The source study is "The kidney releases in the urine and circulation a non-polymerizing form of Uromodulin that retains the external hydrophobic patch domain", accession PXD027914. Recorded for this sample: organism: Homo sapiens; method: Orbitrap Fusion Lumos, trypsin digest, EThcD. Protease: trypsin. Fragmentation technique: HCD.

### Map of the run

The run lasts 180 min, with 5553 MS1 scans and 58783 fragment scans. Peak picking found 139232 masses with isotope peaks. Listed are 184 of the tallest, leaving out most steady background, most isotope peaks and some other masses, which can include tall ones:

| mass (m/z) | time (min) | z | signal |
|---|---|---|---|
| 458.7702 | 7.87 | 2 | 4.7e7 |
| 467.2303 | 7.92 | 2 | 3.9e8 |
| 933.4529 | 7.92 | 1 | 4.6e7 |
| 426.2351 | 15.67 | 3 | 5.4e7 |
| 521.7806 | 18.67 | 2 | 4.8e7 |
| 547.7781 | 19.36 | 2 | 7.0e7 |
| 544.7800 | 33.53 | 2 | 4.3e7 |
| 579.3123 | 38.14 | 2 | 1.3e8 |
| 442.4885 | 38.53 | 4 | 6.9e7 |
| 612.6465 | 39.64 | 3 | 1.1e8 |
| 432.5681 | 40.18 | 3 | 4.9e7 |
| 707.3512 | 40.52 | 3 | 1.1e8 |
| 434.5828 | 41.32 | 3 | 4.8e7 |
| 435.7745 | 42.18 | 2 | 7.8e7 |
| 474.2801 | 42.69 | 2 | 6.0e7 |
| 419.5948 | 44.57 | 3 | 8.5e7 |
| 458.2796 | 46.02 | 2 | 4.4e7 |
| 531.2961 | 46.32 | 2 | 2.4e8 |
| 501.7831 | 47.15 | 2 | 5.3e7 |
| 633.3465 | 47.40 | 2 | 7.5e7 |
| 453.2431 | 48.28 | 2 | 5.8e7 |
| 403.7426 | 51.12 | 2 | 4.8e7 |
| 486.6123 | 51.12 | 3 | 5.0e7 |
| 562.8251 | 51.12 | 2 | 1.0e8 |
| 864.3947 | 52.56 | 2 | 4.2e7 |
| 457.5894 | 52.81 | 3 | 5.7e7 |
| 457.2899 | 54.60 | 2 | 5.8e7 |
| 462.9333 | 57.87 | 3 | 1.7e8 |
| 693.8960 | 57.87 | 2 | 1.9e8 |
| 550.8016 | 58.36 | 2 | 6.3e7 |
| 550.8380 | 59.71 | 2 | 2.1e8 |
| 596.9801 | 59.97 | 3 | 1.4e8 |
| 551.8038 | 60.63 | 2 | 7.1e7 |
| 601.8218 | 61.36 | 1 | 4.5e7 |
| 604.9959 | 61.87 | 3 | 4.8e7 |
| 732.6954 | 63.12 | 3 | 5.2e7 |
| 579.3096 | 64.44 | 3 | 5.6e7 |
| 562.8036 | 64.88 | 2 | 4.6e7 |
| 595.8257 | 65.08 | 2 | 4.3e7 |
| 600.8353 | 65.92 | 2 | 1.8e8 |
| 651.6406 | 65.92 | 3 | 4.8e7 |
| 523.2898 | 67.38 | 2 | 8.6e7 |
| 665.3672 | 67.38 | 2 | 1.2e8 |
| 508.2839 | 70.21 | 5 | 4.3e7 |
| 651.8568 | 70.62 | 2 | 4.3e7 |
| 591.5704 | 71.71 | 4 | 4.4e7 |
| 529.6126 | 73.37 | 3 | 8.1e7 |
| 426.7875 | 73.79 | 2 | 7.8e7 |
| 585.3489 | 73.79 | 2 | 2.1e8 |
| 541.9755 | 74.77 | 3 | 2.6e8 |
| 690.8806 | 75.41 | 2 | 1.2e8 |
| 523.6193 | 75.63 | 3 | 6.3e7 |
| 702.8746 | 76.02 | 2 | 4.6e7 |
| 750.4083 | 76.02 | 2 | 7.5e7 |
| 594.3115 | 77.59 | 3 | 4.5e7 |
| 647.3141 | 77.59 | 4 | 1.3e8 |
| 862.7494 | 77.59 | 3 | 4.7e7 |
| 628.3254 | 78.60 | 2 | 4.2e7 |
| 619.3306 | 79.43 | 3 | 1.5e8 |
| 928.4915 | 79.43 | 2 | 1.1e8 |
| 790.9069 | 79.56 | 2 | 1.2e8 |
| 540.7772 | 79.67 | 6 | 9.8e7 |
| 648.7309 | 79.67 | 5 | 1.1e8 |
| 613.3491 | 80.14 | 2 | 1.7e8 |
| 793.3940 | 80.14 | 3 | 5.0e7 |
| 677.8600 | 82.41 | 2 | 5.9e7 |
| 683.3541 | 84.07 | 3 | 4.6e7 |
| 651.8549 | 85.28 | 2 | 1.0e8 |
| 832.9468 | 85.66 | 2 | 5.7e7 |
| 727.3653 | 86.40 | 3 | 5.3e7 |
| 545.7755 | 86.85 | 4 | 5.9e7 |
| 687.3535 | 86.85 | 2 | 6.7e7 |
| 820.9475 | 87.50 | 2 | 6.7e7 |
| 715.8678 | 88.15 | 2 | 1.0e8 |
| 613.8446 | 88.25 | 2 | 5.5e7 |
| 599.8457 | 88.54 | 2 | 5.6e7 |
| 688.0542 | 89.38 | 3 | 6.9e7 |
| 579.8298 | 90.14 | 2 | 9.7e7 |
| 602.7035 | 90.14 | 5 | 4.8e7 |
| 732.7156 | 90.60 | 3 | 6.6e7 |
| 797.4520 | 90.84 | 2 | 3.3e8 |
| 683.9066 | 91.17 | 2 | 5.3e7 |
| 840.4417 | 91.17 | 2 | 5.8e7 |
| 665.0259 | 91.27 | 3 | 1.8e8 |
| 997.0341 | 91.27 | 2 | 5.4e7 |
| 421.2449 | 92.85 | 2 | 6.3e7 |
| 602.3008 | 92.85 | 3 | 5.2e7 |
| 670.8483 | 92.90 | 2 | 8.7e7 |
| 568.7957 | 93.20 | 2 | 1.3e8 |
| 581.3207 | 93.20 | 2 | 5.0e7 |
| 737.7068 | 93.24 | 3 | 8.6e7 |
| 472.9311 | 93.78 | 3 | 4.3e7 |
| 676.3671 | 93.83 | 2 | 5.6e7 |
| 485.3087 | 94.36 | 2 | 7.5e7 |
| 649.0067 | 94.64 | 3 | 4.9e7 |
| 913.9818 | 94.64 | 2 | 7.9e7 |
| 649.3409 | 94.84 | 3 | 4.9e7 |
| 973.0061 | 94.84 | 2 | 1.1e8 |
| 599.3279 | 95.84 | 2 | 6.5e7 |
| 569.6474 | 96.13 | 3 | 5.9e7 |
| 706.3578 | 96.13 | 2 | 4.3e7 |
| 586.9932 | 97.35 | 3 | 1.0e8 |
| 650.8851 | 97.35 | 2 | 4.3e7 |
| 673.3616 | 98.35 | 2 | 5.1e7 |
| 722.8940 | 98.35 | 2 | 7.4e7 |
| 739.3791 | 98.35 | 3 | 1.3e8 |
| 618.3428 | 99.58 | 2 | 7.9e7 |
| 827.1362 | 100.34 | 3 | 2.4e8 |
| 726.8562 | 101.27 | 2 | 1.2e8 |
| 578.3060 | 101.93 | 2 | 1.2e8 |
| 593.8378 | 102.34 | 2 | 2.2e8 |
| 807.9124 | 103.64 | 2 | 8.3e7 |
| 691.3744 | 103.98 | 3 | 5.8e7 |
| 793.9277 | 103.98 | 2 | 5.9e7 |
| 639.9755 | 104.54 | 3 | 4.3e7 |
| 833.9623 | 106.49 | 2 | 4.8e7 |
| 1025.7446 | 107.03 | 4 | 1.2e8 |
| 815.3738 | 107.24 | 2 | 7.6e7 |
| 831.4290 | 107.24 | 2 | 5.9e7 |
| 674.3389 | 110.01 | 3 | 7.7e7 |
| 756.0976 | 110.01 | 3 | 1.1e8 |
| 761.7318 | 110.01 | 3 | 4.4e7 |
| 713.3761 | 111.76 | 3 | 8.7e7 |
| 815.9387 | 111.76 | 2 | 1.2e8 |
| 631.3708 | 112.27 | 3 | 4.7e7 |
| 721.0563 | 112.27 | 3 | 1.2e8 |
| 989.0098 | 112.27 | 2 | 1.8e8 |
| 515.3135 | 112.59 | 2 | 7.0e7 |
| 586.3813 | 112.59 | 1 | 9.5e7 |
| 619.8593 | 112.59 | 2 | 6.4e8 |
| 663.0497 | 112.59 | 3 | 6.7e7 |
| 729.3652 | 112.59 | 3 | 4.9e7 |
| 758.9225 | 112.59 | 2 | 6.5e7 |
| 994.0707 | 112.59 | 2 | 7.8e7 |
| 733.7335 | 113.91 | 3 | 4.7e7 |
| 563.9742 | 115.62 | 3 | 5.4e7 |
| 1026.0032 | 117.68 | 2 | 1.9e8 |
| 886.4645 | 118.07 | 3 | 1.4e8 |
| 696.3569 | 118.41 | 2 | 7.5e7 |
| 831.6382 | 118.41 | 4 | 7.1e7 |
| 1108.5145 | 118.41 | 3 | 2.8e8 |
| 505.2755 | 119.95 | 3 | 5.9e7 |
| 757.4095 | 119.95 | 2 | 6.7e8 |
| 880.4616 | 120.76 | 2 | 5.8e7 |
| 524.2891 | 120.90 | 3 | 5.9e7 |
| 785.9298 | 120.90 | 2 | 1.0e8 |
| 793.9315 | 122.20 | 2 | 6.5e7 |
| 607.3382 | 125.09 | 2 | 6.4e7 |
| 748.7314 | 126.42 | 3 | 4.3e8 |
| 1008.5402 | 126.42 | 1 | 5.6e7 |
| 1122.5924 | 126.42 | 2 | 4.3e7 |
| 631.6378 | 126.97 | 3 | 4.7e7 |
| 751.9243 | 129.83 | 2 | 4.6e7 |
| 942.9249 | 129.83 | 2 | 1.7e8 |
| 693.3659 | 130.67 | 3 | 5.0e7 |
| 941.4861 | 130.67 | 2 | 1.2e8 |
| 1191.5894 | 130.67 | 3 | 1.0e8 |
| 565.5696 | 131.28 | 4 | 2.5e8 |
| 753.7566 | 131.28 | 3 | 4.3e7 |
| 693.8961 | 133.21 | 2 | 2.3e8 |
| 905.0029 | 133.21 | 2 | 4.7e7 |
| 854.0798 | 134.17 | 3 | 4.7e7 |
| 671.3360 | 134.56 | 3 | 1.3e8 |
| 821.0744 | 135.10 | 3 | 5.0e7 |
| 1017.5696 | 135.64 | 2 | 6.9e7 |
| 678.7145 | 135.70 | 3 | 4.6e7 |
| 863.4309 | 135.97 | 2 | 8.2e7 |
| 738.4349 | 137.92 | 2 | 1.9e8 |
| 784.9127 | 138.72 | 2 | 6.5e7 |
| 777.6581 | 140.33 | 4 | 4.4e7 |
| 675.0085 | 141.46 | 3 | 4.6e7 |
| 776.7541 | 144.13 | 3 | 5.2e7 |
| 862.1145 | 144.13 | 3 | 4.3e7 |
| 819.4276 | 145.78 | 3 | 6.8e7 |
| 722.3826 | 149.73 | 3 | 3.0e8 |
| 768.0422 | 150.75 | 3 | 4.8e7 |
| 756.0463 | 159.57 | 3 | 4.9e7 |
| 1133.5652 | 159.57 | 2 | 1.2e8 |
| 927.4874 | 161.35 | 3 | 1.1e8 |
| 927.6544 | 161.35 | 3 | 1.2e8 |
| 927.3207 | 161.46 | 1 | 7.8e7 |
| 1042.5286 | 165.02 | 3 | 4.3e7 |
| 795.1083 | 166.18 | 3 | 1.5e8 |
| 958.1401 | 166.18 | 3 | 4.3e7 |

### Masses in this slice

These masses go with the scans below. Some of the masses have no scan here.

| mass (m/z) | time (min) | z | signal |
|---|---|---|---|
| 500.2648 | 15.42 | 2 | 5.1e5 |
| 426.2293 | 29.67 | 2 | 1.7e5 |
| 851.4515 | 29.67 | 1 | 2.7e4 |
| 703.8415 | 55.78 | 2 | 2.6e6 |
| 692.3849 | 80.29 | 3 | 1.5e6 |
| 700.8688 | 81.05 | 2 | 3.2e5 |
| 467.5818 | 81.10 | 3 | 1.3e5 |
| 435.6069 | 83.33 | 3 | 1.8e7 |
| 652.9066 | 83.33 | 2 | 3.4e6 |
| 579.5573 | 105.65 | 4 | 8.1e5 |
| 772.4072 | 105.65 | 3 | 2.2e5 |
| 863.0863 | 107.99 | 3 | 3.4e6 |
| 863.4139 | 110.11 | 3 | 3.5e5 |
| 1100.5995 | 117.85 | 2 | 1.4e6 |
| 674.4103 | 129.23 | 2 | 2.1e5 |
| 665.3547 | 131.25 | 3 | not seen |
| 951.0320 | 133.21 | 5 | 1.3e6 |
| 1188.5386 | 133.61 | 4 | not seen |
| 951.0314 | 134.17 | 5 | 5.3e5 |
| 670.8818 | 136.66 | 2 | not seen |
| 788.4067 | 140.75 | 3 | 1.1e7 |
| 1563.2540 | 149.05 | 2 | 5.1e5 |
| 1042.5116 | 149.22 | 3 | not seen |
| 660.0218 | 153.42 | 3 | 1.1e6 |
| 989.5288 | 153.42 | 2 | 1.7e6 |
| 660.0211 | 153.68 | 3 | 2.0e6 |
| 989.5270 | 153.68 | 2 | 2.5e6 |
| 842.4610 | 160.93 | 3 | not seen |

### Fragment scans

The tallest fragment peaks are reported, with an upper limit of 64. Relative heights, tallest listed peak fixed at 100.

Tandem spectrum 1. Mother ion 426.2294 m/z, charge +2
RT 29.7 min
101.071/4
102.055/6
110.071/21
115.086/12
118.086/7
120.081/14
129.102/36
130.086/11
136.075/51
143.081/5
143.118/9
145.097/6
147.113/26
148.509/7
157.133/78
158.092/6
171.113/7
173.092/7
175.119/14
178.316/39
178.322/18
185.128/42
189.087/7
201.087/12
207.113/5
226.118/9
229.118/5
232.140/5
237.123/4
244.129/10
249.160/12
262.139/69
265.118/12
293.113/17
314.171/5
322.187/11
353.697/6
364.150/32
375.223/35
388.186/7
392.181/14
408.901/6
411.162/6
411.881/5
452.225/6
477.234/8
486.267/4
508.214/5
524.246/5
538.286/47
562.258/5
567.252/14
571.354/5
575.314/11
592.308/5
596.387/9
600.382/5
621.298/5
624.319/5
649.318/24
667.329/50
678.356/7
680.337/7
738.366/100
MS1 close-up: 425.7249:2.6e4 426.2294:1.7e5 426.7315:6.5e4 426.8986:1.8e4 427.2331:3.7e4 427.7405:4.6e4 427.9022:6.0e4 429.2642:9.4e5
Explained peaks: 147.11: y1, 262.14: y2, 375.22: y3, 538.29: y4, 667.33: y5, 738.37: y6, 185.13: b2, 314.17: b3, 477.23: b4, 129.10: y1-H2O, 130.09: y1-NH3, 244.13: y2-H2O, 649.32: y5-H2O, 157.13: a2, 173.09: internal-AE-CO, 201.09: internal-AE, 229.12: internal-LD, 265.12: internal-EY-CO, 293.11: internal-EY, 364.15: internal-AEY, 392.18: internal-YLD, 102.06: imm. E, 136.08: imm. Y
Best hit: LAEYLDK
ID confidence: near certain

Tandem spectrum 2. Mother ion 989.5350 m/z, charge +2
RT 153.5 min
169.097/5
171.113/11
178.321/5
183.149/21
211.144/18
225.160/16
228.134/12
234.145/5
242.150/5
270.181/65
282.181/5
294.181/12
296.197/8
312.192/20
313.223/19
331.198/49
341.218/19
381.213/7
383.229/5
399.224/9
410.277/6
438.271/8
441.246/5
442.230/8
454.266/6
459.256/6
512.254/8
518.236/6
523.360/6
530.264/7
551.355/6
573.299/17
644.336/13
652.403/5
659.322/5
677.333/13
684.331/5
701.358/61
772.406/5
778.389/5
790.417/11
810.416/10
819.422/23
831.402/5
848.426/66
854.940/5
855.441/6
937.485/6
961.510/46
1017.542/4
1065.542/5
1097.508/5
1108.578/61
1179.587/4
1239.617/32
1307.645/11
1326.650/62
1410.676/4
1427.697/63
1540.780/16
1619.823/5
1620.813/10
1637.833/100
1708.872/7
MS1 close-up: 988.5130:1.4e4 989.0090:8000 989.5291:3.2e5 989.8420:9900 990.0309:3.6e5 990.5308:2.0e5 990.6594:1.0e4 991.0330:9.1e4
Explained peaks: 234.15: y2, 331.20: y3, 459.26: y4, 573.30: y5, 644.34: y6, 701.36: y7, 848.43: y8, 961.51: y9, 1108.58: y10, 1239.62: y11, 1326.65: y12, 1427.70: y13, 1540.78: y14, 1637.83: y15, 819.42: y15^2, 1708.87: y16, 854.94: y16^2, 171.11: b2, 270.18: b3, 341.22: b4, 438.27: b5, 551.36: b6, 652.40: b7, 1017.54: b10, 441.25: y4-H2O, 442.23: y4-NH3, 684.33: y7-NH3, 831.40: y8-NH3, 1410.68: y13-NH3, 1619.82: y15-H2O, 1620.81: y15-NH3, 810.42: y15-H2O^2, 313.22: a4, 410.28: a5, 523.36: a6, 169.10: internal-AP, 183.15: internal-PL-CO, 211.14: internal-PL, 228.13: internal-GVA, 282.18: internal-APL, 294.18: internal-PLT-H2O, 312.19: internal-PLT, 383.23: internal-APLT, 399.22: internal-PLTS, 530.26: internal-PLTSM, 677.33: internal-PLTSMF, 855.44: y16^2 iso1
Best hit: LGVAPLTSMFLFGANQPSK
ID confidence: very likely

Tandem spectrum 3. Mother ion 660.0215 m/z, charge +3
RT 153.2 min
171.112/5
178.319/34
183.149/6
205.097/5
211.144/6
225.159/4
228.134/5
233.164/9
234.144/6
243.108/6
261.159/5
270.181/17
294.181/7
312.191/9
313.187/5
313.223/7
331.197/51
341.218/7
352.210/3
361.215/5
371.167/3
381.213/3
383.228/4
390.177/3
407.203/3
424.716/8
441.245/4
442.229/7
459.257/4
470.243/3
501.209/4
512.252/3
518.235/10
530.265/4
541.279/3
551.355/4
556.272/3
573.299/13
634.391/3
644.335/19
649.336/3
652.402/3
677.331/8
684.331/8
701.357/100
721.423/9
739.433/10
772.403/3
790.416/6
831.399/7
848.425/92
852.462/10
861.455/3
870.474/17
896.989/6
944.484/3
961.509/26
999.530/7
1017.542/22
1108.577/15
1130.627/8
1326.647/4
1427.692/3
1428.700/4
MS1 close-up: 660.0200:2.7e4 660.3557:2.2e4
The same neutral mass as scan 2, at another charge and at about the same time. The peaks in common include that scan's y5, y6, y7, y8, y9, y10, y12 and y13.
Explained peaks: 234.14: y2, 331.20: y3, 459.26: y4, 573.30: y5, 644.34: y6, 701.36: y7, 848.43: y8, 424.72: y8^2, 961.51: y9, 1108.58: y10, 1326.65: y12, 1427.69: y13, 171.11: b2, 270.18: b3, 341.22: b4, 551.36: b6, 652.40: b7, 739.43: b8, 870.47: b9, 1017.54: b10, 1130.63: b11, 313.19: y3-H2O, 441.25: y4-H2O, 442.23: y4-NH3, 556.27: y5-NH3, 684.33: y7-NH3, 831.40: y8-NH3, 944.48: y9-NH3, 634.39: b7-H2O, 721.42: b8-H2O, 852.46: b9-H2O, 999.53: b10-H2O, 313.22: a4, 183.15: internal-PL-CO, 205.10: internal-FG, 211.14: internal-PL, 228.13: internal-GVA, 233.16: internal-FL-CO, 243.11: internal-NQ, 261.16: internal-FL, 294.18: internal-PLT-H2O, 312.19: internal-PLT, 371.17: internal-GANQ, 383.23: internal-APLT, 390.18: internal-FGAN, 530.27: internal-PLTSM, 677.33: internal-PLTSMF, 1428.70: y13 iso1
Best hit: LGVAPLTSMFLFGANQPSK
ID confidence: near certain

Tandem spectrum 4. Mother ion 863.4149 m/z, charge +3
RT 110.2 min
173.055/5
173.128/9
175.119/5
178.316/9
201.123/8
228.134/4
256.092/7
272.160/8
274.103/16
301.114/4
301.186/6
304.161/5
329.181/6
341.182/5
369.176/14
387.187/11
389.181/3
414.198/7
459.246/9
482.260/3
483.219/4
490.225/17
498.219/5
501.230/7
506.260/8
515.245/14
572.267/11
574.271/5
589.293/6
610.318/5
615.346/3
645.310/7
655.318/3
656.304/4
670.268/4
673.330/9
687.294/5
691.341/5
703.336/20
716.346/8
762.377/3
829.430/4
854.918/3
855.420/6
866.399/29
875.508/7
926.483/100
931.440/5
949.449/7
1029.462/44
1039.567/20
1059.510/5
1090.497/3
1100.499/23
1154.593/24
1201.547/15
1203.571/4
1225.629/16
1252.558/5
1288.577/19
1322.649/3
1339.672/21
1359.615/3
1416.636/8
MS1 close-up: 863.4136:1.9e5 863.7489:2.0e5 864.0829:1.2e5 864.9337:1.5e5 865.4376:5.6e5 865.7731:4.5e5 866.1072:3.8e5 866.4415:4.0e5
Explained peaks: 175.12: y1, 304.16: y2, 490.23: y4, 589.29: y5, 703.34: y6, 866.40: y7, 1029.46: y8, 1100.50: y9, 1201.55: y10, 1288.58: y11, 1359.62: y12, 1416.64: y13, 949.45: y18^2, 201.12: b2, 272.16: b3, 691.34: b7, 1059.51: b11, 572.27: y5-NH3, 673.33: b7-H2O, 1154.59: b12-H2O, 173.13: a2, 173.06: internal-N[Deamidated]G, 228.13: internal-GLG, 329.18: internal-LGAS, 369.18: internal-PVN[Deamidated]G, 482.26: internal-PVN[Deamidated]GL
Best hit: TVAFNSAPVN[Deamidated]GLGASTAYYNVGEER
ID confidence: very likely

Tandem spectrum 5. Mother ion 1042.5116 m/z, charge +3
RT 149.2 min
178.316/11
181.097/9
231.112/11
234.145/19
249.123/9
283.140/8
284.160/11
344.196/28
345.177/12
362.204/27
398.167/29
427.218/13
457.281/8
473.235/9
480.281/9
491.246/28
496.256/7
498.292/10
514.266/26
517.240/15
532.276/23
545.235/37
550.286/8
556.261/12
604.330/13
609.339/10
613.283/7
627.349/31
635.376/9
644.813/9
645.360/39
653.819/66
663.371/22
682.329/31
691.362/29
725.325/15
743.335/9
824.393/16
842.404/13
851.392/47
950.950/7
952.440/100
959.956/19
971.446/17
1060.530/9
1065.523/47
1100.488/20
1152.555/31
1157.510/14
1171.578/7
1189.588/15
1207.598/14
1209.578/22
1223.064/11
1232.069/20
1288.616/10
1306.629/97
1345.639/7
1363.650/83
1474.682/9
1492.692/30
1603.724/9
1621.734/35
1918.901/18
Explained peaks: 234.15: y2, 491.25: y4, 604.33: y5, 691.36: y6, 851.39: y7, 952.44: y8, 1065.52: y9, 1152.56: y10, 1209.58: y11, 1306.63: y12, 653.82: y12^2, 1363.65: y13, 682.33: y13^2, 1492.69: y14, 1621.73: y15, 1918.90: y18, 959.96: y18^2, 1232.07: y23^2, 1288.62: y24^2, 249.12: b2, 362.20: b3, 550.29: b5, 663.37: b6, 1060.53: b10, 1207.60: b11, 345.18: y3-NH3, 473.24: y4-H2O, 644.81: y12-H2O^2, 1345.64: y13-H2O, 1474.68: y14-H2O, 1603.72: y15-H2O, 950.95: y18-H2O^2, 1223.06: y23-H2O^2, 231.11: b2-H2O, 344.20: b3-H2O, 532.28: b5-H2O, 645.36: b6-H2O, 1189.59: b11-H2O, 635.38: a6, 283.14: internal-PAN, 398.17: internal-PAND, 427.22: internal-PTVE, 545.24: internal-PANDF, 556.26: internal-PTVEE, 613.28: internal-PTVEEG
Best hit: FTLSTLPANDFPTVEEGPGSLTC[Carbamidomethyl]SLEQSK
ID confidence: very likely

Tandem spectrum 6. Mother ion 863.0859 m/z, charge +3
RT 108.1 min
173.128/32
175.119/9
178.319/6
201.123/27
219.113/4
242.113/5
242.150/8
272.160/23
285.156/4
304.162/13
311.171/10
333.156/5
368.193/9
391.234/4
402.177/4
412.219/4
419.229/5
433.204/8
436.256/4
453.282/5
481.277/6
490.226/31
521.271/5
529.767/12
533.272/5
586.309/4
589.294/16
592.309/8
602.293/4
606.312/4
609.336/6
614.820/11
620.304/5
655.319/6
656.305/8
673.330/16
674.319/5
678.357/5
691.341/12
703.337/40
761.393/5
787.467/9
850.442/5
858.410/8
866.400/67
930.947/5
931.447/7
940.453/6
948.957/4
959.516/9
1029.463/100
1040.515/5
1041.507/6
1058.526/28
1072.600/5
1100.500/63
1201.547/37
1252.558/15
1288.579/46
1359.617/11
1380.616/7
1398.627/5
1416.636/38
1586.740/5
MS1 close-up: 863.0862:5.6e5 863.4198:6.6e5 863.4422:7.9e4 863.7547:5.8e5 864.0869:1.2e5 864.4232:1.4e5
Compared with scan 4, the neutral mass is about 0.99 Da lighter. The peaks in common include that scan's y6, y7, y8, y9, y10, y11, y12 and y13. Moved by the same mass, divided by the ion's charge: scan 4's b11 to 1058.53, y18^2 to 948.96.
Explained peaks: 175.12: y1, 304.16: y2, 433.20: y3, 490.23: y4, 589.29: y5, 703.34: y6, 866.40: y7, 1029.46: y8, 1100.50: y9, 1201.55: y10, 1288.58: y11, 1359.62: y12, 1416.64: y13, 1586.74: y15, 948.96: y18^2, 201.12: b2, 272.16: b3, 419.23: b4, 533.27: b5, 620.30: b6, 691.34: b7, 1058.53: b11, 1398.63: y13-H2O, 940.45: y18-NH3^2, 602.29: b6-H2O, 673.33: b7-H2O, 674.32: b7-NH3, 1040.52: b11-H2O, 1041.51: b11-NH3, 173.13: a2, 391.23: a4, 592.31: a6, 219.11: internal-AF, 242.15: internal-LGA, 285.16: internal-NGL, 311.17: internal-PVN, 333.16: internal-AFN, 368.19: internal-PVNG, 481.28: internal-PVNGL
Best hit: TVAFNSAPVNGLGASTAYYNVGEER
ID confidence: near certain

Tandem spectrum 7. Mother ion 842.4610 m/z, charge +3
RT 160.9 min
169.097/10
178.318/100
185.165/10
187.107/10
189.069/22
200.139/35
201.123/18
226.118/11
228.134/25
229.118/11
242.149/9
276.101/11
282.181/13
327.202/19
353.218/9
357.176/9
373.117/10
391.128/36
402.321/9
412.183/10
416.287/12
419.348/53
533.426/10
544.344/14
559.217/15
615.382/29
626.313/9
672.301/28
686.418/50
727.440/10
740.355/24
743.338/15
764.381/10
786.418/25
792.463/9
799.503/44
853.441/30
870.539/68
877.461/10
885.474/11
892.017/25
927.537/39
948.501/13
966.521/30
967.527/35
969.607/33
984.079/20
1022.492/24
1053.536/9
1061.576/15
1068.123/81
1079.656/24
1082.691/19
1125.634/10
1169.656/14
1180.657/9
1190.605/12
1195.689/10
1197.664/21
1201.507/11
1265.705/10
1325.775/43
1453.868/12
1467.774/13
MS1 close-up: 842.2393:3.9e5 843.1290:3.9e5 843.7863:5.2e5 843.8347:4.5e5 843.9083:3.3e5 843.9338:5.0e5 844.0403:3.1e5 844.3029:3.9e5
Explained peaks: 416.29: y4, 544.34: y5, 615.38: y6, 686.42: y7, 799.50: y8, 870.54: y9, 969.61: y10, 1082.69: y11, 1325.78: y14, 1453.87: y15, 727.44: y15^2, 892.02: y18^2, 927.54: y19^2, 984.08: y20^2, 1068.12: y22^2, 1125.63: y23^2, 1197.66: y25^2, 189.07: b2, 276.10: b3, 391.13: b4, 559.22: b6, 672.30: b7, 743.34: b8, 373.12: b4-H2O, 169.10: internal-PA, 201.12: internal-TV, 229.12: internal-VE, 282.18: internal-PAL, 327.20: internal-ALAA, 353.22: internal-PALA, 357.18: internal-GGEL
Best hit: MGSDPALATVEKGGELVALAAQGLVK
ID confidence: near certain

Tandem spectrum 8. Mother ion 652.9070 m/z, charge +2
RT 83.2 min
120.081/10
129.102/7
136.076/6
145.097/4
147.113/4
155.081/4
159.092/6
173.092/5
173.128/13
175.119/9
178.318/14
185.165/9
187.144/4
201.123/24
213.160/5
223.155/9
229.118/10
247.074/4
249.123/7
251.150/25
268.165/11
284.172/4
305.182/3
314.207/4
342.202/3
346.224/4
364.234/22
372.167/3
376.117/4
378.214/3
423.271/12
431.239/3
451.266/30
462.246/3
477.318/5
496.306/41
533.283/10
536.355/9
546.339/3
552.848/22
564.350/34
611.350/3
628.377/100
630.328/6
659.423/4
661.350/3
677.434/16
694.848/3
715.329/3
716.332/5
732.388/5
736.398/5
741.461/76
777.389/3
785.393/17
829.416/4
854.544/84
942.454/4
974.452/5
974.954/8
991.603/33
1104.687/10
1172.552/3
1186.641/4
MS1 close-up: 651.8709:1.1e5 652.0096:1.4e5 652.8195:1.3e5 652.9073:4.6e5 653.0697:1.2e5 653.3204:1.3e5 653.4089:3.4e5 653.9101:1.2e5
Explained peaks: 175.12: y1, 628.38: y6, 741.46: y7, 854.54: y8, 991.60: y9, 496.31: y9^2, 1104.69: y10, 552.85: y10^2, 201.12: b2, 314.21: b3, 451.27: b4, 564.35: b5, 677.43: b6, 611.35: y6-NH3, 546.34: b5-H2O, 659.42: b6-H2O, 173.13: a2, 423.27: a4, 536.36: a5, 185.17: internal-VL-CO, 213.16: internal-VL, 223.16: internal-LH-CO, 251.15: internal-LH, 364.23: internal-LHL, 477.32: internal-LHLI
Best hit: TVLHLIPSGVLR
ID confidence: near certain

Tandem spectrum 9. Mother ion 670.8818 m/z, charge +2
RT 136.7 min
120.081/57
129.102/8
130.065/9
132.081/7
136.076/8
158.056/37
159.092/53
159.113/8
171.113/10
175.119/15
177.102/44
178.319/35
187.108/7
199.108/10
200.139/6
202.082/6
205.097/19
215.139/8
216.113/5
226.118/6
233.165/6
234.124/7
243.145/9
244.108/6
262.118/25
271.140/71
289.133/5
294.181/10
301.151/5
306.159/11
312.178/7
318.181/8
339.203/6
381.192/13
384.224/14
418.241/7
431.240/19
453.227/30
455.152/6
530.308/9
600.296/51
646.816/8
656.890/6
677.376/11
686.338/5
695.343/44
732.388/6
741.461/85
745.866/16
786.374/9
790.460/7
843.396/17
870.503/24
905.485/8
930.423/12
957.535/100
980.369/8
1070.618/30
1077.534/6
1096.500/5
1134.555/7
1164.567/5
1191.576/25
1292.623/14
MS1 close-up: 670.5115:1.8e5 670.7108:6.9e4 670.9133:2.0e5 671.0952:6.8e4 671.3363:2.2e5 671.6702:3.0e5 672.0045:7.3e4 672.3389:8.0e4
Explained peaks: 175.12: y1, 418.24: y4, 741.46: y7, 870.50: y8, 957.54: y9, 1070.62: y10, 158.06: b1, 271.14: b2, 384.22: b3, 600.30: b5, 243.15: a2
Best hit: [Carbamyl]-NLLSEPLLATAR
ID confidence: very likely

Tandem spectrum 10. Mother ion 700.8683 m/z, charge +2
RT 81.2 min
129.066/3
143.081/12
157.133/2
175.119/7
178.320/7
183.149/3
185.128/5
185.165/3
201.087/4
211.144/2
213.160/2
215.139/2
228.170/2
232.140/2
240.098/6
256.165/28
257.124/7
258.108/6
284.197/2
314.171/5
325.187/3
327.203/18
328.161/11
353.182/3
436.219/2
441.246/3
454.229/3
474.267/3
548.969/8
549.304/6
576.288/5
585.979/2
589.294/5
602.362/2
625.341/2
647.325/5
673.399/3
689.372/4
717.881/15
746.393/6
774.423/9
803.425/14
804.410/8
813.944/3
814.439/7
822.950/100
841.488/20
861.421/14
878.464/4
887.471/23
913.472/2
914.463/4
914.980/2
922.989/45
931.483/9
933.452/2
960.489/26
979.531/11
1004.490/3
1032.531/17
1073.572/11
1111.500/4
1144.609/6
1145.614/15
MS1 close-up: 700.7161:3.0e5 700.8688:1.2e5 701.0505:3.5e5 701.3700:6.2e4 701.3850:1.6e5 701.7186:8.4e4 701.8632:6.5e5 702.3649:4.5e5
Explained peaks: 175.12: y1, 576.29: y4, 647.33: y5, 746.39: y6, 861.42: y7, 960.49: y8, 1073.57: y9, 1144.61: y10, 129.07: b2, 257.12: b3, 328.16: b4, 441.25: b5, 240.10: b3-NH3
Best hit: GAQAIVDVASWQR
ID confidence: near certain

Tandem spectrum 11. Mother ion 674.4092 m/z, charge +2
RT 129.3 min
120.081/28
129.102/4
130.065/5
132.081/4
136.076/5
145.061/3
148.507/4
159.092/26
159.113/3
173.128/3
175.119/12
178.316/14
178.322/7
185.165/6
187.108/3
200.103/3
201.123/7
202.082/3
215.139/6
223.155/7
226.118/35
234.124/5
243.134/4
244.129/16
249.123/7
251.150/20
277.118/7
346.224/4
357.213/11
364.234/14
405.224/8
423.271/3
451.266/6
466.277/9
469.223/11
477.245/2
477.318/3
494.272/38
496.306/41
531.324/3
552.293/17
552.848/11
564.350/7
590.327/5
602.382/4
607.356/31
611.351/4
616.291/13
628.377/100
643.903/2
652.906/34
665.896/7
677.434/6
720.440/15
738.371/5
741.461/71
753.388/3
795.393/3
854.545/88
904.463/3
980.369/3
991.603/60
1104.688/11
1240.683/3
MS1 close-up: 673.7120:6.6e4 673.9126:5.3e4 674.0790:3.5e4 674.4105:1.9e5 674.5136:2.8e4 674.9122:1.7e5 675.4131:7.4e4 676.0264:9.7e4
Against scan 8, this peptide measures about 43.00 Da heavier. Shared peaks include scan 8's y1, y6, y7, y8, y9, y9^2, y10 and y10^2. Shifted by that mass: that scan's b2 to 244.13, b3 to 357.21, b4 to 494.27, b5 to 607.36, b6 to 720.44.
Explained peaks: 175.12: y1, 531.32: y5, 628.38: y6, 741.46: y7, 854.55: y8, 991.60: y9, 496.31: y9^2, 1104.69: y10, 552.85: y10^2, 602.38: y11^2, 145.06: b1, 244.13: b2, 357.21: b3, 494.27: b4, 607.36: b5, 720.44: b6, 611.35: y6-NH3, 226.12: b2-H2O, 466.28: a4, 665.90: p-NH3^2, 223.16: internal-LH-CO, 251.15: internal-LH, 364.23: internal-LHL, 477.32: internal-LHLI
Best hit: [Carbamyl]-TVLHLIPSGVLR
ID confidence: very likely

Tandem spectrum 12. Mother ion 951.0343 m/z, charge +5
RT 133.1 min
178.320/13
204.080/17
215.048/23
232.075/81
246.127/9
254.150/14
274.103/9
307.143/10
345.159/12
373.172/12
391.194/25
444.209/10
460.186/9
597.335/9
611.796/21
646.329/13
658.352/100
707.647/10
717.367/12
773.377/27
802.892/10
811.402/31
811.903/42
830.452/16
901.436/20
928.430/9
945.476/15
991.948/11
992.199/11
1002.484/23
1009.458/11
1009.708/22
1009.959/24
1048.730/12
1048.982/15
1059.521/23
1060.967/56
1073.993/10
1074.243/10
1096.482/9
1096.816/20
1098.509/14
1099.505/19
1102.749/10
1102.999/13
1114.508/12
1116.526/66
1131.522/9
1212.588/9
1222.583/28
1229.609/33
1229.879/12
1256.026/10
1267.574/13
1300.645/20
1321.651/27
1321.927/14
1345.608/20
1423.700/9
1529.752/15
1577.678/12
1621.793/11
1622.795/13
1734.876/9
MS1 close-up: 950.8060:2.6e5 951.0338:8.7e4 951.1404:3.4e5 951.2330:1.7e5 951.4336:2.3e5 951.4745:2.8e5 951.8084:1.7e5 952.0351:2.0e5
Explained peaks: 307.14: y2, 928.43: y7, 1114.51: y8, 1577.68: y12, 1060.97: y16^2, 707.65: y16^3, 1256.03: y19^2, 1096.48: y26^3, 1229.88: y30^3, 1267.57: y31^3, 1321.93: y32^3, 1345.61: y33^3, 232.08: b2, 345.16: b3, 460.19: b4, 204.08: a2, 274.10: internal-DTG, 373.17: internal-DTGV, 1096.82: y26^3 iso1
Best hit: AC[Carbamidomethyl]IDTGVAYLDTAIHEEPGKVC[Carbamidomethyl]ETPPWYGNYEWNHLQEC[Carbamidomethyl]K
ID confidence: very likely
Further peaks fit a co-eluting peptide: NRFDIALDNYVTQAINTQDPGISER (3+), giving 391.19: y3, 646.33: b5, 658.35: y6, 717.37: b6, 773.38: y7, 830.45: b7, 901.44: y8, 945.48: b8, 1002.48: y9, 1059.52: b9, 1116.53: y10, 1222.58: b10, 1229.61: y11, 1300.65: y12, 1321.65: b11, 1529.75: y14, 1621.79: b14, 1734.88: b15

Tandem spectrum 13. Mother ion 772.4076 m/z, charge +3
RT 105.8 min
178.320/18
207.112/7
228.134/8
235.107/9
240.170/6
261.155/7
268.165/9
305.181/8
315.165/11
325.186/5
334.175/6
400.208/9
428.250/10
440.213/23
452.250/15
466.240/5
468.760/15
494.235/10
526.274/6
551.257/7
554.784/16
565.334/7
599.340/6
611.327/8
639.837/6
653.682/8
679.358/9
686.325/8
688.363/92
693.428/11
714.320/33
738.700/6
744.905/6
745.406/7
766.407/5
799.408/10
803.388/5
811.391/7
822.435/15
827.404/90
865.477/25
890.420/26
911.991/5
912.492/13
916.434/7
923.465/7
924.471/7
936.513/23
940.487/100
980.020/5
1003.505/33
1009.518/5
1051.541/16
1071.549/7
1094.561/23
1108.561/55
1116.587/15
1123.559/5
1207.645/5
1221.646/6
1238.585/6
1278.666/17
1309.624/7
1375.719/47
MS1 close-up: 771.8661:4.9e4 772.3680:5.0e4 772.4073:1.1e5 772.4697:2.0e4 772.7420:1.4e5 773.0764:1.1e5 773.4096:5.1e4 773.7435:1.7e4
Explained peaks: 305.18: y3, 452.25: y4, 565.33: y5, 693.43: y6, 865.48: y8, 936.51: y9, 468.76: y9^2, 1051.54: y10, 526.27: y10^2, 1108.56: y11, 554.78: y11^2, 1221.65: y12, 611.33: y12^2, 1278.67: y13, 639.84: y13^2, 1375.72: y14, 688.36: y14^2, 744.91: y15^2, 980.02: y19^2, 653.68: y19^3, 228.13: b2, 494.24: b4, 551.26: b5, 714.32: b6, 827.40: b7, 940.49: b8, 1094.56: b10, 1207.65: b11, 679.36: y14-H2O^2, 923.47: b8-NH3, 803.39: b16-NH3^2, 466.24: a4, 686.33: a6, 799.41: a7, 912.49: a8, 766.41: p-H2O^3, 268.17: internal-IPG, 325.19: internal-PGLG, 334.18: internal-GYI, 440.21: internal-PGLGD, 745.41: y15^2 iso1, 924.47: b8-NH3 iso1
Best hit: LNEHGYIIPGLGDAGDKIFGTK
ID confidence: near certain
Further peaks fit a co-eluting peptide: SINLLISDEELAAR (2+), giving 315.17: b3, 428.25: b4, 890.42: y8, 1003.51: y9, 1116.59: y10

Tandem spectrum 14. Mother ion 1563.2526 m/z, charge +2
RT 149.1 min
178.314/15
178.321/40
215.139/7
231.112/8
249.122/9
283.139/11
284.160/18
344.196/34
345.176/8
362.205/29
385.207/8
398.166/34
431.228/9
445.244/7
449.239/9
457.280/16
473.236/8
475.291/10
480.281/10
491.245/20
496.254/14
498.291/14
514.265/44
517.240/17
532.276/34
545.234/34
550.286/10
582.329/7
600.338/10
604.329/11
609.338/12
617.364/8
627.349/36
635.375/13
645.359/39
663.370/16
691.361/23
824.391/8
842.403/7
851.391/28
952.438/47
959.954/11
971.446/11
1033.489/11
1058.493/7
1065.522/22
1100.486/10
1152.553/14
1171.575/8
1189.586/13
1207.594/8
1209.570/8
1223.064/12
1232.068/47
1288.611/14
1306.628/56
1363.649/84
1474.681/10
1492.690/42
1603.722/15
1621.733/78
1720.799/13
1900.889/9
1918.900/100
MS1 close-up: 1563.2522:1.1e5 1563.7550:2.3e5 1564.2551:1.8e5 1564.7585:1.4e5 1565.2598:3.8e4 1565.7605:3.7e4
The same neutral mass as scan 5, in a different charge state and at about the same time. Shared peaks include that scan's y12, y13, y14, y15, y18, y18^2, y23^2 and y24^2.
Explained peaks: 491.25: y4, 604.33: y5, 691.36: y6, 851.39: y7, 952.44: y8, 1065.52: y9, 1152.55: y10, 1209.57: y11, 1306.63: y12, 1363.65: y13, 1492.69: y14, 1621.73: y15, 1720.80: y16, 1918.90: y18, 959.95: y18^2, 1033.49: y19^2, 1232.07: y23^2, 1288.61: y24^2, 249.12: b2, 362.21: b3, 449.24: b4, 550.29: b5, 663.37: b6, 1207.59: b11, 345.18: y3-NH3, 473.24: y4-H2O, 1474.68: y14-H2O, 1603.72: y15-H2O, 1900.89: y18-H2O, 1223.06: y23-H2O^2, 231.11: b2-H2O, 344.20: b3-H2O, 431.23: b4-H2O, 532.28: b5-H2O, 645.36: b6-H2O, 1189.59: b11-H2O, 635.38: a6, 215.14: internal-TL, 283.14: internal-PAN, 398.17: internal-PAND, 445.24: internal-FPTV, 545.23: internal-PANDF
Best hit: FTLSTLPANDFPTVEEGPGSLTC[Carbamidomethyl]SLEQSK
ID confidence: near certain

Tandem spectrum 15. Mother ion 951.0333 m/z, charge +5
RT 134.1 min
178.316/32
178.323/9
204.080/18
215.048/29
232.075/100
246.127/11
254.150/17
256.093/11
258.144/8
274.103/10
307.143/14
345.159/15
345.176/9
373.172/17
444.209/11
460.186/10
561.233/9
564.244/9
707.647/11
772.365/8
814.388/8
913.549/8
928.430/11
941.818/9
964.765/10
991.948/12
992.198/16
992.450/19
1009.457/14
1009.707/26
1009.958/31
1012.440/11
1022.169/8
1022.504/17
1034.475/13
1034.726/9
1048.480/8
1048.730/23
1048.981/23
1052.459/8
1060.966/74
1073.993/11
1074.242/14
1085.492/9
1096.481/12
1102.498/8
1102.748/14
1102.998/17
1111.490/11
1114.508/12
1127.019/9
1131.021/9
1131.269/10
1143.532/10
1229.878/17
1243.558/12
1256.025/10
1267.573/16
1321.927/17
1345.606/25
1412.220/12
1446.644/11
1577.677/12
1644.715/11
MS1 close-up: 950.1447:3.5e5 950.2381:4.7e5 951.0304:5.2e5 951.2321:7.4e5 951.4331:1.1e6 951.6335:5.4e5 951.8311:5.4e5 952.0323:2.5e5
Same precursor as scan 12. The peaks in common include scan 12's y16^2, y16^3, y19^2, y26^3, y30^3, y31^3, y32^3 and y33^3.
Explained peaks: 307.14: y2, 564.24: y4, 814.39: y6, 928.43: y7, 1114.51: y8, 1243.56: y9, 1577.68: y12, 1012.44: y15^2, 1060.97: y16^2, 707.65: y16^3, 1111.49: y17^2, 1256.03: y19^2, 1446.64: y23^2, 964.77: y23^3, 1096.48: y26^3, 1229.88: y30^3, 1267.57: y31^3, 1321.93: y32^3, 1345.61: y33^3, 232.08: b2, 345.16: b3, 460.19: b4, 561.23: b5, 1052.46: y16-NH3^2, 204.08: a2, 256.09: internal-DTG-H2O, 258.14: internal-TGV, 274.10: internal-DTG, 373.17: internal-DTGV
Best hit: AC[Carbamidomethyl]IDTGVAYLDTAIHEEPGKVC[Carbamidomethyl]ETPPWYGNYEWNHLQEC[Carbamidomethyl]K
ID confidence: near certain

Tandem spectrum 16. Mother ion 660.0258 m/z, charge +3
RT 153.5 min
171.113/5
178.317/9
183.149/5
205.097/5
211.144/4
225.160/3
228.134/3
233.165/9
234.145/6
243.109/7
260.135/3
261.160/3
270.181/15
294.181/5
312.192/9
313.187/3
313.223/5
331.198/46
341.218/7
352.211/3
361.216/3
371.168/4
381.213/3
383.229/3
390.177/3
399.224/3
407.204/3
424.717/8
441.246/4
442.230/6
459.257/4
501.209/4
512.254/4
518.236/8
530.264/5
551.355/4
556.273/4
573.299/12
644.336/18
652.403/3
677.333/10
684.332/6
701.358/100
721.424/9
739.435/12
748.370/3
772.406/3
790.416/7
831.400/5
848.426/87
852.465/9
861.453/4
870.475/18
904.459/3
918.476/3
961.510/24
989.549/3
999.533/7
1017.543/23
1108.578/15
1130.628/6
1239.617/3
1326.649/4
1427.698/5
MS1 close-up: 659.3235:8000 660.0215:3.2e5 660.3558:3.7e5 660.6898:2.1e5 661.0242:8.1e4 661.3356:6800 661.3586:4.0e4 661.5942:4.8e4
The same neutral mass as scan 2, in a different charge state and at about the same time. Recurring here: that scan's y6, y7, y8, y9, y10, y11, y12 and y13.
Explained peaks: 234.15: y2, 331.20: y3, 459.26: y4, 573.30: y5, 644.34: y6, 701.36: y7, 848.43: y8, 424.72: y8^2, 961.51: y9, 1108.58: y10, 1239.62: y11, 1326.65: y12, 1427.70: y13, 171.11: b2, 270.18: b3, 341.22: b4, 551.36: b6, 652.40: b7, 739.44: b8, 870.48: b9, 1017.54: b10, 1130.63: b11, 313.19: y3-H2O, 441.25: y4-H2O, 442.23: y4-NH3, 556.27: y5-NH3, 684.33: y7-NH3, 831.40: y8-NH3, 721.42: b8-H2O, 852.47: b9-H2O, 999.53: b10-H2O, 313.22: a4, 989.55: a10, 183.15: internal-PL-CO, 205.10: internal-FG, 211.14: internal-PL, 228.13: internal-GVA, 233.17: internal-FL-CO, 243.11: internal-NQ, 261.16: internal-FL, 294.18: internal-PLT-H2O, 312.19: internal-PLT, 371.17: internal-GANQ, 383.23: internal-APLT, 390.18: internal-FGAN, 399.22: internal-PLTS, 530.26: internal-PLTSM, 677.33: internal-PLTSMF
Best hit: LGVAPLTSMFLFGANQPSK
ID confidence: very likely

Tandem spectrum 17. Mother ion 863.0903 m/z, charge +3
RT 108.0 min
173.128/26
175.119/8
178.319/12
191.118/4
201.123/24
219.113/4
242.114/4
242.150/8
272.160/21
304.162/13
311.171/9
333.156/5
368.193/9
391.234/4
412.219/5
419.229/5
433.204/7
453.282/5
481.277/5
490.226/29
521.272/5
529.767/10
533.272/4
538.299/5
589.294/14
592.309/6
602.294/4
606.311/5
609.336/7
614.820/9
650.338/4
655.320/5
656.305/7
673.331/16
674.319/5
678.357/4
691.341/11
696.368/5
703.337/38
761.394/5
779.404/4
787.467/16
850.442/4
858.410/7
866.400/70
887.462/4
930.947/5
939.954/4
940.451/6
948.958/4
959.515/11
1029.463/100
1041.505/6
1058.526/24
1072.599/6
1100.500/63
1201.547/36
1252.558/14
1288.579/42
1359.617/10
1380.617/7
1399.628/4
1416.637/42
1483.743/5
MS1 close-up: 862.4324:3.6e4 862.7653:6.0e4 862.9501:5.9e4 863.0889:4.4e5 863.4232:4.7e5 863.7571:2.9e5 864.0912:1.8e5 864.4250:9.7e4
The same precursor as scan 6 and at about the same time. The peaks in common include that scan's y7, y8, y9, y10, y11, y12, y13 and y18^2.
Explained peaks: 175.12: y1, 304.16: y2, 433.20: y3, 490.23: y4, 589.29: y5, 703.34: y6, 866.40: y7, 1029.46: y8, 1100.50: y9, 1201.55: y10, 1288.58: y11, 1359.62: y12, 1416.64: y13, 948.96: y18^2, 201.12: b2, 272.16: b3, 419.23: b4, 533.27: b5, 691.34: b7, 887.46: b9, 1058.53: b11, 939.95: y18-H2O^2, 940.45: y18-NH3^2, 602.29: b6-H2O, 673.33: b7-H2O, 674.32: b7-NH3, 1041.51: b11-NH3, 173.13: a2, 391.23: a4, 191.12: internal-AF-CO, 219.11: internal-AF, 242.15: internal-LGA, 311.17: internal-PVN, 333.16: internal-AFN, 368.19: internal-PVNG, 481.28: internal-PVNGL, 538.30: internal-PVNGLG
Best hit: TVAFNSAPVNGLGASTAYYNVGEER
ID confidence: near certain

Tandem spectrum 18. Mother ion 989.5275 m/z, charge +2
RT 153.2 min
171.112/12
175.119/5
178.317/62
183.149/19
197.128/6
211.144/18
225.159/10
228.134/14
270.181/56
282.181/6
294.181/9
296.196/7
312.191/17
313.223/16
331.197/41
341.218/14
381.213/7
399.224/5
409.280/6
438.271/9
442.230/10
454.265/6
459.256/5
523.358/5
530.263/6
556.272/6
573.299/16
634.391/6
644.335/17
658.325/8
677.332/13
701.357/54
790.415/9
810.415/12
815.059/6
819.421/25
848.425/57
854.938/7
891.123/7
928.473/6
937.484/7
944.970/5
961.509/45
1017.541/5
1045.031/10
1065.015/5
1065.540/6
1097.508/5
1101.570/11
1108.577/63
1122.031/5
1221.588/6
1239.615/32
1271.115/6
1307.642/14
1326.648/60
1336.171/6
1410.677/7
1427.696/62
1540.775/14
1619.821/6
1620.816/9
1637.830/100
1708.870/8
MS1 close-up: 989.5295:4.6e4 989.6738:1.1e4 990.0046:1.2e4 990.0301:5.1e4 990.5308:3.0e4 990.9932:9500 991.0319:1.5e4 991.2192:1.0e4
The same neutral mass as scan 3, at another charge and at about the same time. Recurring here: that scan's y5, y6, y7, y8, y9, y10, y12 and y13.
Explained peaks: 331.20: y3, 459.26: y4, 573.30: y5, 644.34: y6, 701.36: y7, 848.43: y8, 961.51: y9, 1108.58: y10, 1239.62: y11, 1326.65: y12, 1427.70: y13, 1540.78: y14, 1637.83: y15, 819.42: y15^2, 1708.87: y16, 854.94: y16^2, 171.11: b2, 270.18: b3, 341.22: b4, 438.27: b5, 1017.54: b10, 442.23: y4-NH3, 556.27: y5-NH3, 1410.68: y13-NH3, 1619.82: y15-H2O, 1620.82: y15-NH3, 810.42: y15-H2O^2, 634.39: b7-H2O, 313.22: a4, 183.15: internal-PL-CO, 211.14: internal-PL, 228.13: internal-GVA, 282.18: internal-APL, 294.18: internal-PLT-H2O, 312.19: internal-PLT, 399.22: internal-PLTS, 530.26: internal-PLTSM, 677.33: internal-PLTSMF
Best hit: LGVAPLTSMFLFGANQPSK
ID confidence: near certain

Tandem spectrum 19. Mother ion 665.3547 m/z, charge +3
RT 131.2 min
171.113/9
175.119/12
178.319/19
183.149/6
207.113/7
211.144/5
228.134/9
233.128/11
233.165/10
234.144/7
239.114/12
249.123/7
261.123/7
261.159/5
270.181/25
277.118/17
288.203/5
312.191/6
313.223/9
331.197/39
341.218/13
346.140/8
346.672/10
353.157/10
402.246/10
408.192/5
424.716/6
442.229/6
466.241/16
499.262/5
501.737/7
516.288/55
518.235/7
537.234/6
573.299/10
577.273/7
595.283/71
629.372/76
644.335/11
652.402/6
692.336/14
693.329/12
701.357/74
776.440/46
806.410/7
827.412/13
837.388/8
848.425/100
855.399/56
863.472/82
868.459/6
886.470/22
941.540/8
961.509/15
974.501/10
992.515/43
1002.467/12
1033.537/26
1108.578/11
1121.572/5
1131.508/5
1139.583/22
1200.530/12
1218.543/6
Compared with scan 16, this peptide measures about 15.99 Da heavier. Recurring here: scan 16's y3, y5, y6, y7, y8, y8^2, y9 and y10. Moved by the same mass: that scan's b9 to 886.47, b10 to 1033.54.
Explained peaks: 234.14: y2, 331.20: y3, 573.30: y5, 644.34: y6, 701.36: y7, 848.43: y8, 424.72: y8^2, 961.51: y9, 1108.58: y10, 827.41: y15^2, 171.11: b2, 270.18: b3, 341.22: b4, 652.40: b7, 886.47: b9, 1033.54: b10, 442.23: y4-NH3, 868.46: b9-H2O, 313.22: a4, 228.13: internal-GVA, 312.19: internal-PLT, 408.19: internal-M[Oxidation]FL, 693.33: internal-PLTSM[Oxidation]F
Best hit: LGVAPLTSM[Oxidation]FLFGANQPSK
ID confidence: near certain
Further peaks fit a co-eluting peptide: THNLEPYFESFINNLR (3+), giving 175.12: y1, 239.11: b2, 288.20: y2, 353.16: b3, 402.25: y3, 466.24: b4, 516.29: y4, 595.28: b5, 629.37: y5, 692.34: b6, 776.44: y6, 855.40: b7, 863.47: y7, 992.52: y8, 1002.47: b8, 1131.51: b9, 1139.58: y9, 1218.54: b10

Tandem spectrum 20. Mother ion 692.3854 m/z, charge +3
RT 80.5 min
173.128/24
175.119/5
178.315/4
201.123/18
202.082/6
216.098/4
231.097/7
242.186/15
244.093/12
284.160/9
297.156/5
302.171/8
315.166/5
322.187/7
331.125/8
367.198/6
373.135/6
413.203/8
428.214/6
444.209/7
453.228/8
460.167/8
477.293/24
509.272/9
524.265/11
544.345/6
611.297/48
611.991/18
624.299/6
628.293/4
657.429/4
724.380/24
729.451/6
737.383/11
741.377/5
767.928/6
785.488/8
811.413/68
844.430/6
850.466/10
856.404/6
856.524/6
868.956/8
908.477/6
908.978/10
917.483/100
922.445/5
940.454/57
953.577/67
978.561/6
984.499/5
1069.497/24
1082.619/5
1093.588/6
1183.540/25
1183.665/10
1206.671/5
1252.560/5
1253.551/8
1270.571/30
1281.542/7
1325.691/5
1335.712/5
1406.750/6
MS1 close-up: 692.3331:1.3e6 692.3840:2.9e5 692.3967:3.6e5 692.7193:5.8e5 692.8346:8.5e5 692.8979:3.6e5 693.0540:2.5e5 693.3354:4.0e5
Explained peaks: 367.20: y3, 509.27: y5, 624.30: y6, 737.38: y7, 850.47: y8, 978.56: y9, 1093.59: y10, 1206.67: y11, 1335.71: y12, 1406.75: y13, 767.93: y14^2, 868.96: y16^2, 917.48: y17^2, 611.99: y17^3, 242.19: b2, 908.48: y17-H2O^2, 908.98: y17-NH3^2, 428.21: internal-KPSD, 628.29: internal-PSDKAE
Best hit: LKPSDKAELDKLLDAAGYK
ID confidence: near certain
Further peaks fit a co-eluting peptide: ISNEESISAMFR (2+), giving 175.12: y1, 201.12: b2, 315.17: b3, 322.19: y2, 444.21: b4, 453.23: y3, 524.27: y4, 611.30: y5, 724.38: y6, 811.41: y7, 940.45: y8, 1069.50: y9, 1183.54: y10, 1270.57: y11

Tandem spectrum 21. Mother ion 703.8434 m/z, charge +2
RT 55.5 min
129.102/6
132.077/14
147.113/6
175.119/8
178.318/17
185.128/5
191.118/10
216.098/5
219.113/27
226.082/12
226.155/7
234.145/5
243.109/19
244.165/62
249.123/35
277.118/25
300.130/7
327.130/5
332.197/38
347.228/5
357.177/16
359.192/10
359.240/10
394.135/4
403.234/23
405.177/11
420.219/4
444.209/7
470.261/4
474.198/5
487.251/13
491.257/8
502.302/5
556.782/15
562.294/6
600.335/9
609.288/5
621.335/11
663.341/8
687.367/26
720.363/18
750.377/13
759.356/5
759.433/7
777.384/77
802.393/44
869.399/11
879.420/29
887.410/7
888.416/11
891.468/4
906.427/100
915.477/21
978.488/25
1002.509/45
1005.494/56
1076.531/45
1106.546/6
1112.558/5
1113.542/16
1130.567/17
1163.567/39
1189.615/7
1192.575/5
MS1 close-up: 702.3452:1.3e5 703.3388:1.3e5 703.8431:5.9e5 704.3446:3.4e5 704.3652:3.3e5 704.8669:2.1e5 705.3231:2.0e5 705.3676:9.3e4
Explained peaks: 147.11: y1, 244.17: y2, 359.19: y3, 487.25: y4, 600.34: y5, 687.37: y6, 802.39: y7, 915.48: y8, 1002.51: y9, 1130.57: y10, 277.12: b2, 405.18: b3, 129.10: y1-H2O, 226.16: y2-H2O, 1112.56: y10-H2O, 1113.54: y10-NH3, 556.78: y10-H2O^2, 474.20: b4-H2O, 249.12: a2, 357.18: internal-IQD, 444.21: internal-QSLD
Best hit: FEQSLDSIQDPK
ID confidence: near certain
Further peaks fit a co-eluting peptide: NQGQVEEFDAIR (2+), giving 175.12: y1, 243.11: b2, 300.13: b3, 359.24: y3, 621.34: y5, 750.38: y6, 879.42: y7, 978.49: y8, 1106.55: y9, 1163.57: y10

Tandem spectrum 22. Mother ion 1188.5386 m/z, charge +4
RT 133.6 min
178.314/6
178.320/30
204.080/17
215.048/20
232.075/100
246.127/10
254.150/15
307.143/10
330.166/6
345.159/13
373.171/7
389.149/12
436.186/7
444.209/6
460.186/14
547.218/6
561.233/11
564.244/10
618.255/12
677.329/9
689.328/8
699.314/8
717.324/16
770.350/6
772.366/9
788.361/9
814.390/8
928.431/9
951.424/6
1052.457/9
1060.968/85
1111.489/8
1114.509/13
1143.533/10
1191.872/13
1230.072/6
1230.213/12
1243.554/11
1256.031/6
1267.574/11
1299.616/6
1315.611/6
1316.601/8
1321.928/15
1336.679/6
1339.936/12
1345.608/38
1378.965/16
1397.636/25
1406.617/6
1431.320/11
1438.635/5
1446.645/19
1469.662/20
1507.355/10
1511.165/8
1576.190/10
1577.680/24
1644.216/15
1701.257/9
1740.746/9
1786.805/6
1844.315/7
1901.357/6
Same neutral mass as scan 15, in a different charge state. Recurring here: scan 15's y12, y16^2, y17^2, y19^2, y23^2, y31^3, y32^3 and y33^3.
Explained peaks: 307.14: y2, 436.19: y3, 564.24: y4, 677.33: y5, 814.39: y6, 928.43: y7, 1114.51: y8, 1243.55: y9, 1406.62: y10, 1577.68: y12, 1740.75: y13, 1060.97: y16^2, 1111.49: y17^2, 1256.03: y19^2, 1446.65: y23^2, 1511.17: y24^2, 1644.22: y26^2, 1786.81: y29^2, 1844.32: y30^2, 1267.57: y31^3, 1321.93: y32^3, 1345.61: y33^3, 1397.64: y35^3, 1431.32: y36^3, 1469.66: y37^3, 1507.36: y38^3, 232.08: b2, 345.16: b3, 460.19: b4, 561.23: b5, 618.26: b6, 717.32: b7, 788.36: b8, 951.42: b9, 547.22: y4-NH3, 330.17: y5-H2O^2, 1052.46: y16-NH3^2, 699.31: b7-H2O, 770.35: b8-H2O, 204.08: a2, 689.33: a7, 373.17: internal-DTGV, 389.15: internal-C[Carbamidomethyl]ID
Best hit: AC[Carbamidomethyl]IDTGVAYLDTAIHEEPGKVC[Carbamidomethyl]ETPPWYGNYEWNHLQEC[Carbamidomethyl]K
ID confidence: near certain

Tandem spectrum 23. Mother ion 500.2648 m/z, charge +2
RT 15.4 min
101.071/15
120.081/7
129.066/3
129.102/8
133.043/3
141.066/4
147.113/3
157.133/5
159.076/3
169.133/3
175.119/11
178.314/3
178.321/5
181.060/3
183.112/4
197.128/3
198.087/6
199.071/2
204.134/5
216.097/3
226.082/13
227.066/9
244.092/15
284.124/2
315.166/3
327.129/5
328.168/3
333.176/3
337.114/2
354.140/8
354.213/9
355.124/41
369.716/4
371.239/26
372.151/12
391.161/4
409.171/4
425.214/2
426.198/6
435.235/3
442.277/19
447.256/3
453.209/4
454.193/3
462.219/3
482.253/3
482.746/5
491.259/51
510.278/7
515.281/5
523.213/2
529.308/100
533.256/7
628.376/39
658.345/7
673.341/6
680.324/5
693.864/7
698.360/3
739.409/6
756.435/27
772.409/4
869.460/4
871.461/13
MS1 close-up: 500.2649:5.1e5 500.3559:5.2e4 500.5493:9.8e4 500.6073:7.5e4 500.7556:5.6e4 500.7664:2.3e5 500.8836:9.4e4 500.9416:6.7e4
Explained peaks: 175.12: y1, 371.24: y3, 442.28: y4, 529.31: y5, 628.38: y6, 756.44: y7, 871.46: y8, 244.09: b2, 372.15: b3, 354.21: y3-NH3, 739.41: y7-NH3, 369.72: y7-H2O^2, 226.08: b2-H2O, 227.07: b2-NH3, 354.14: b3-H2O, 355.12: b3-NH3, 453.21: b4-H2O, 454.19: b4-NH3, 101.07: a1, 216.10: a2, 491.26: p-H2O^2, 141.07: internal-SA-H2O, 159.08: internal-SA, 169.13: internal-PV-CO, 197.13: internal-PV, 315.17: internal-QVS
Best hit: QDQVSAPVR
ID confidence: near certain
Further peaks fit a co-eluting peptide: ADDKETC[Carbamidomethyl]FAEEGK (3+), giving 147.11: y1, 204.13: y2, 333.18: y3, 462.22: y4, 533.26: y5, 680.32: y6

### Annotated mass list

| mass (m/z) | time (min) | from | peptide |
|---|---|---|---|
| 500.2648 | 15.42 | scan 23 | QDQVSAPVR |
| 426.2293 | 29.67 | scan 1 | LAEYLDK |
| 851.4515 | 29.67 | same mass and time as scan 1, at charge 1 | LAEYLDK |
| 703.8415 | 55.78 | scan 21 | FEQSLDSIQDPK |
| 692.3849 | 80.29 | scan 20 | LKPSDKAELDKLLDAAGYK |
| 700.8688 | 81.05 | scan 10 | GAQAIVDVASWQR |
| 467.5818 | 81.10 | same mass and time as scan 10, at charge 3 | GAQAIVDVASWQR |
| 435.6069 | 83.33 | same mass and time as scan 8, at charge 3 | TVLHLIPSGVLR |
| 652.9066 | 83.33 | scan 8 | TVLHLIPSGVLR |
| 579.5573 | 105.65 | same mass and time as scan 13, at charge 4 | LNEHGYIIPGLGDAGDKIFGTK |
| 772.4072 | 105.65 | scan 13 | LNEHGYIIPGLGDAGDKIFGTK |
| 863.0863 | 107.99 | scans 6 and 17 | TVAFNSAPVNGLGASTAYYNVGEER |
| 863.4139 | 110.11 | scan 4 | TVAFNSAPVN[Deamidated]GLGASTAYYNVGEER |
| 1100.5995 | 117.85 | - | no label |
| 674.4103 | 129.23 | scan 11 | [Carbamyl]-TVLHLIPSGVLR |
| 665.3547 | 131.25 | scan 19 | LGVAPLTSM[Oxidation]FLFGANQPSK |
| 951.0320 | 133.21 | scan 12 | AC[Carbamidomethyl]IDTGVAYLDTAIHEEPGKVC[Carbamidomethyl]ETPPWYGNYEWNHLQEC[Carbamidomethyl]K |
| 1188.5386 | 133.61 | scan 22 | AC[Carbamidomethyl]IDTGVAYLDTAIHEEPGKVC[Carbamidomethyl]ETPPWYGNYEWNHLQEC[Carbamidomethyl]K |
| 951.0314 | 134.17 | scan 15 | AC[Carbamidomethyl]IDTGVAYLDTAIHEEPGKVC[Carbamidomethyl]ETPPWYGNYEWNHLQEC[Carbamidomethyl]K |
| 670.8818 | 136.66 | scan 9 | [Carbamyl]-NLLSEPLLATAR |
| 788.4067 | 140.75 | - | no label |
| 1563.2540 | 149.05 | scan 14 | FTLSTLPANDFPTVEEGPGSLTC[Carbamidomethyl]SLEQSK |
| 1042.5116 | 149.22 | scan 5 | FTLSTLPANDFPTVEEGPGSLTC[Carbamidomethyl]SLEQSK |
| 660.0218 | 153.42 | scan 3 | LGVAPLTSMFLFGANQPSK |
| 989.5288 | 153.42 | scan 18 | LGVAPLTSMFLFGANQPSK |
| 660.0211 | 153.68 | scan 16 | LGVAPLTSMFLFGANQPSK |
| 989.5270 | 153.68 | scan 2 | LGVAPLTSMFLFGANQPSK |
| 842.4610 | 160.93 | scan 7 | MGSDPALATVEKGGELVALAAQGLVK |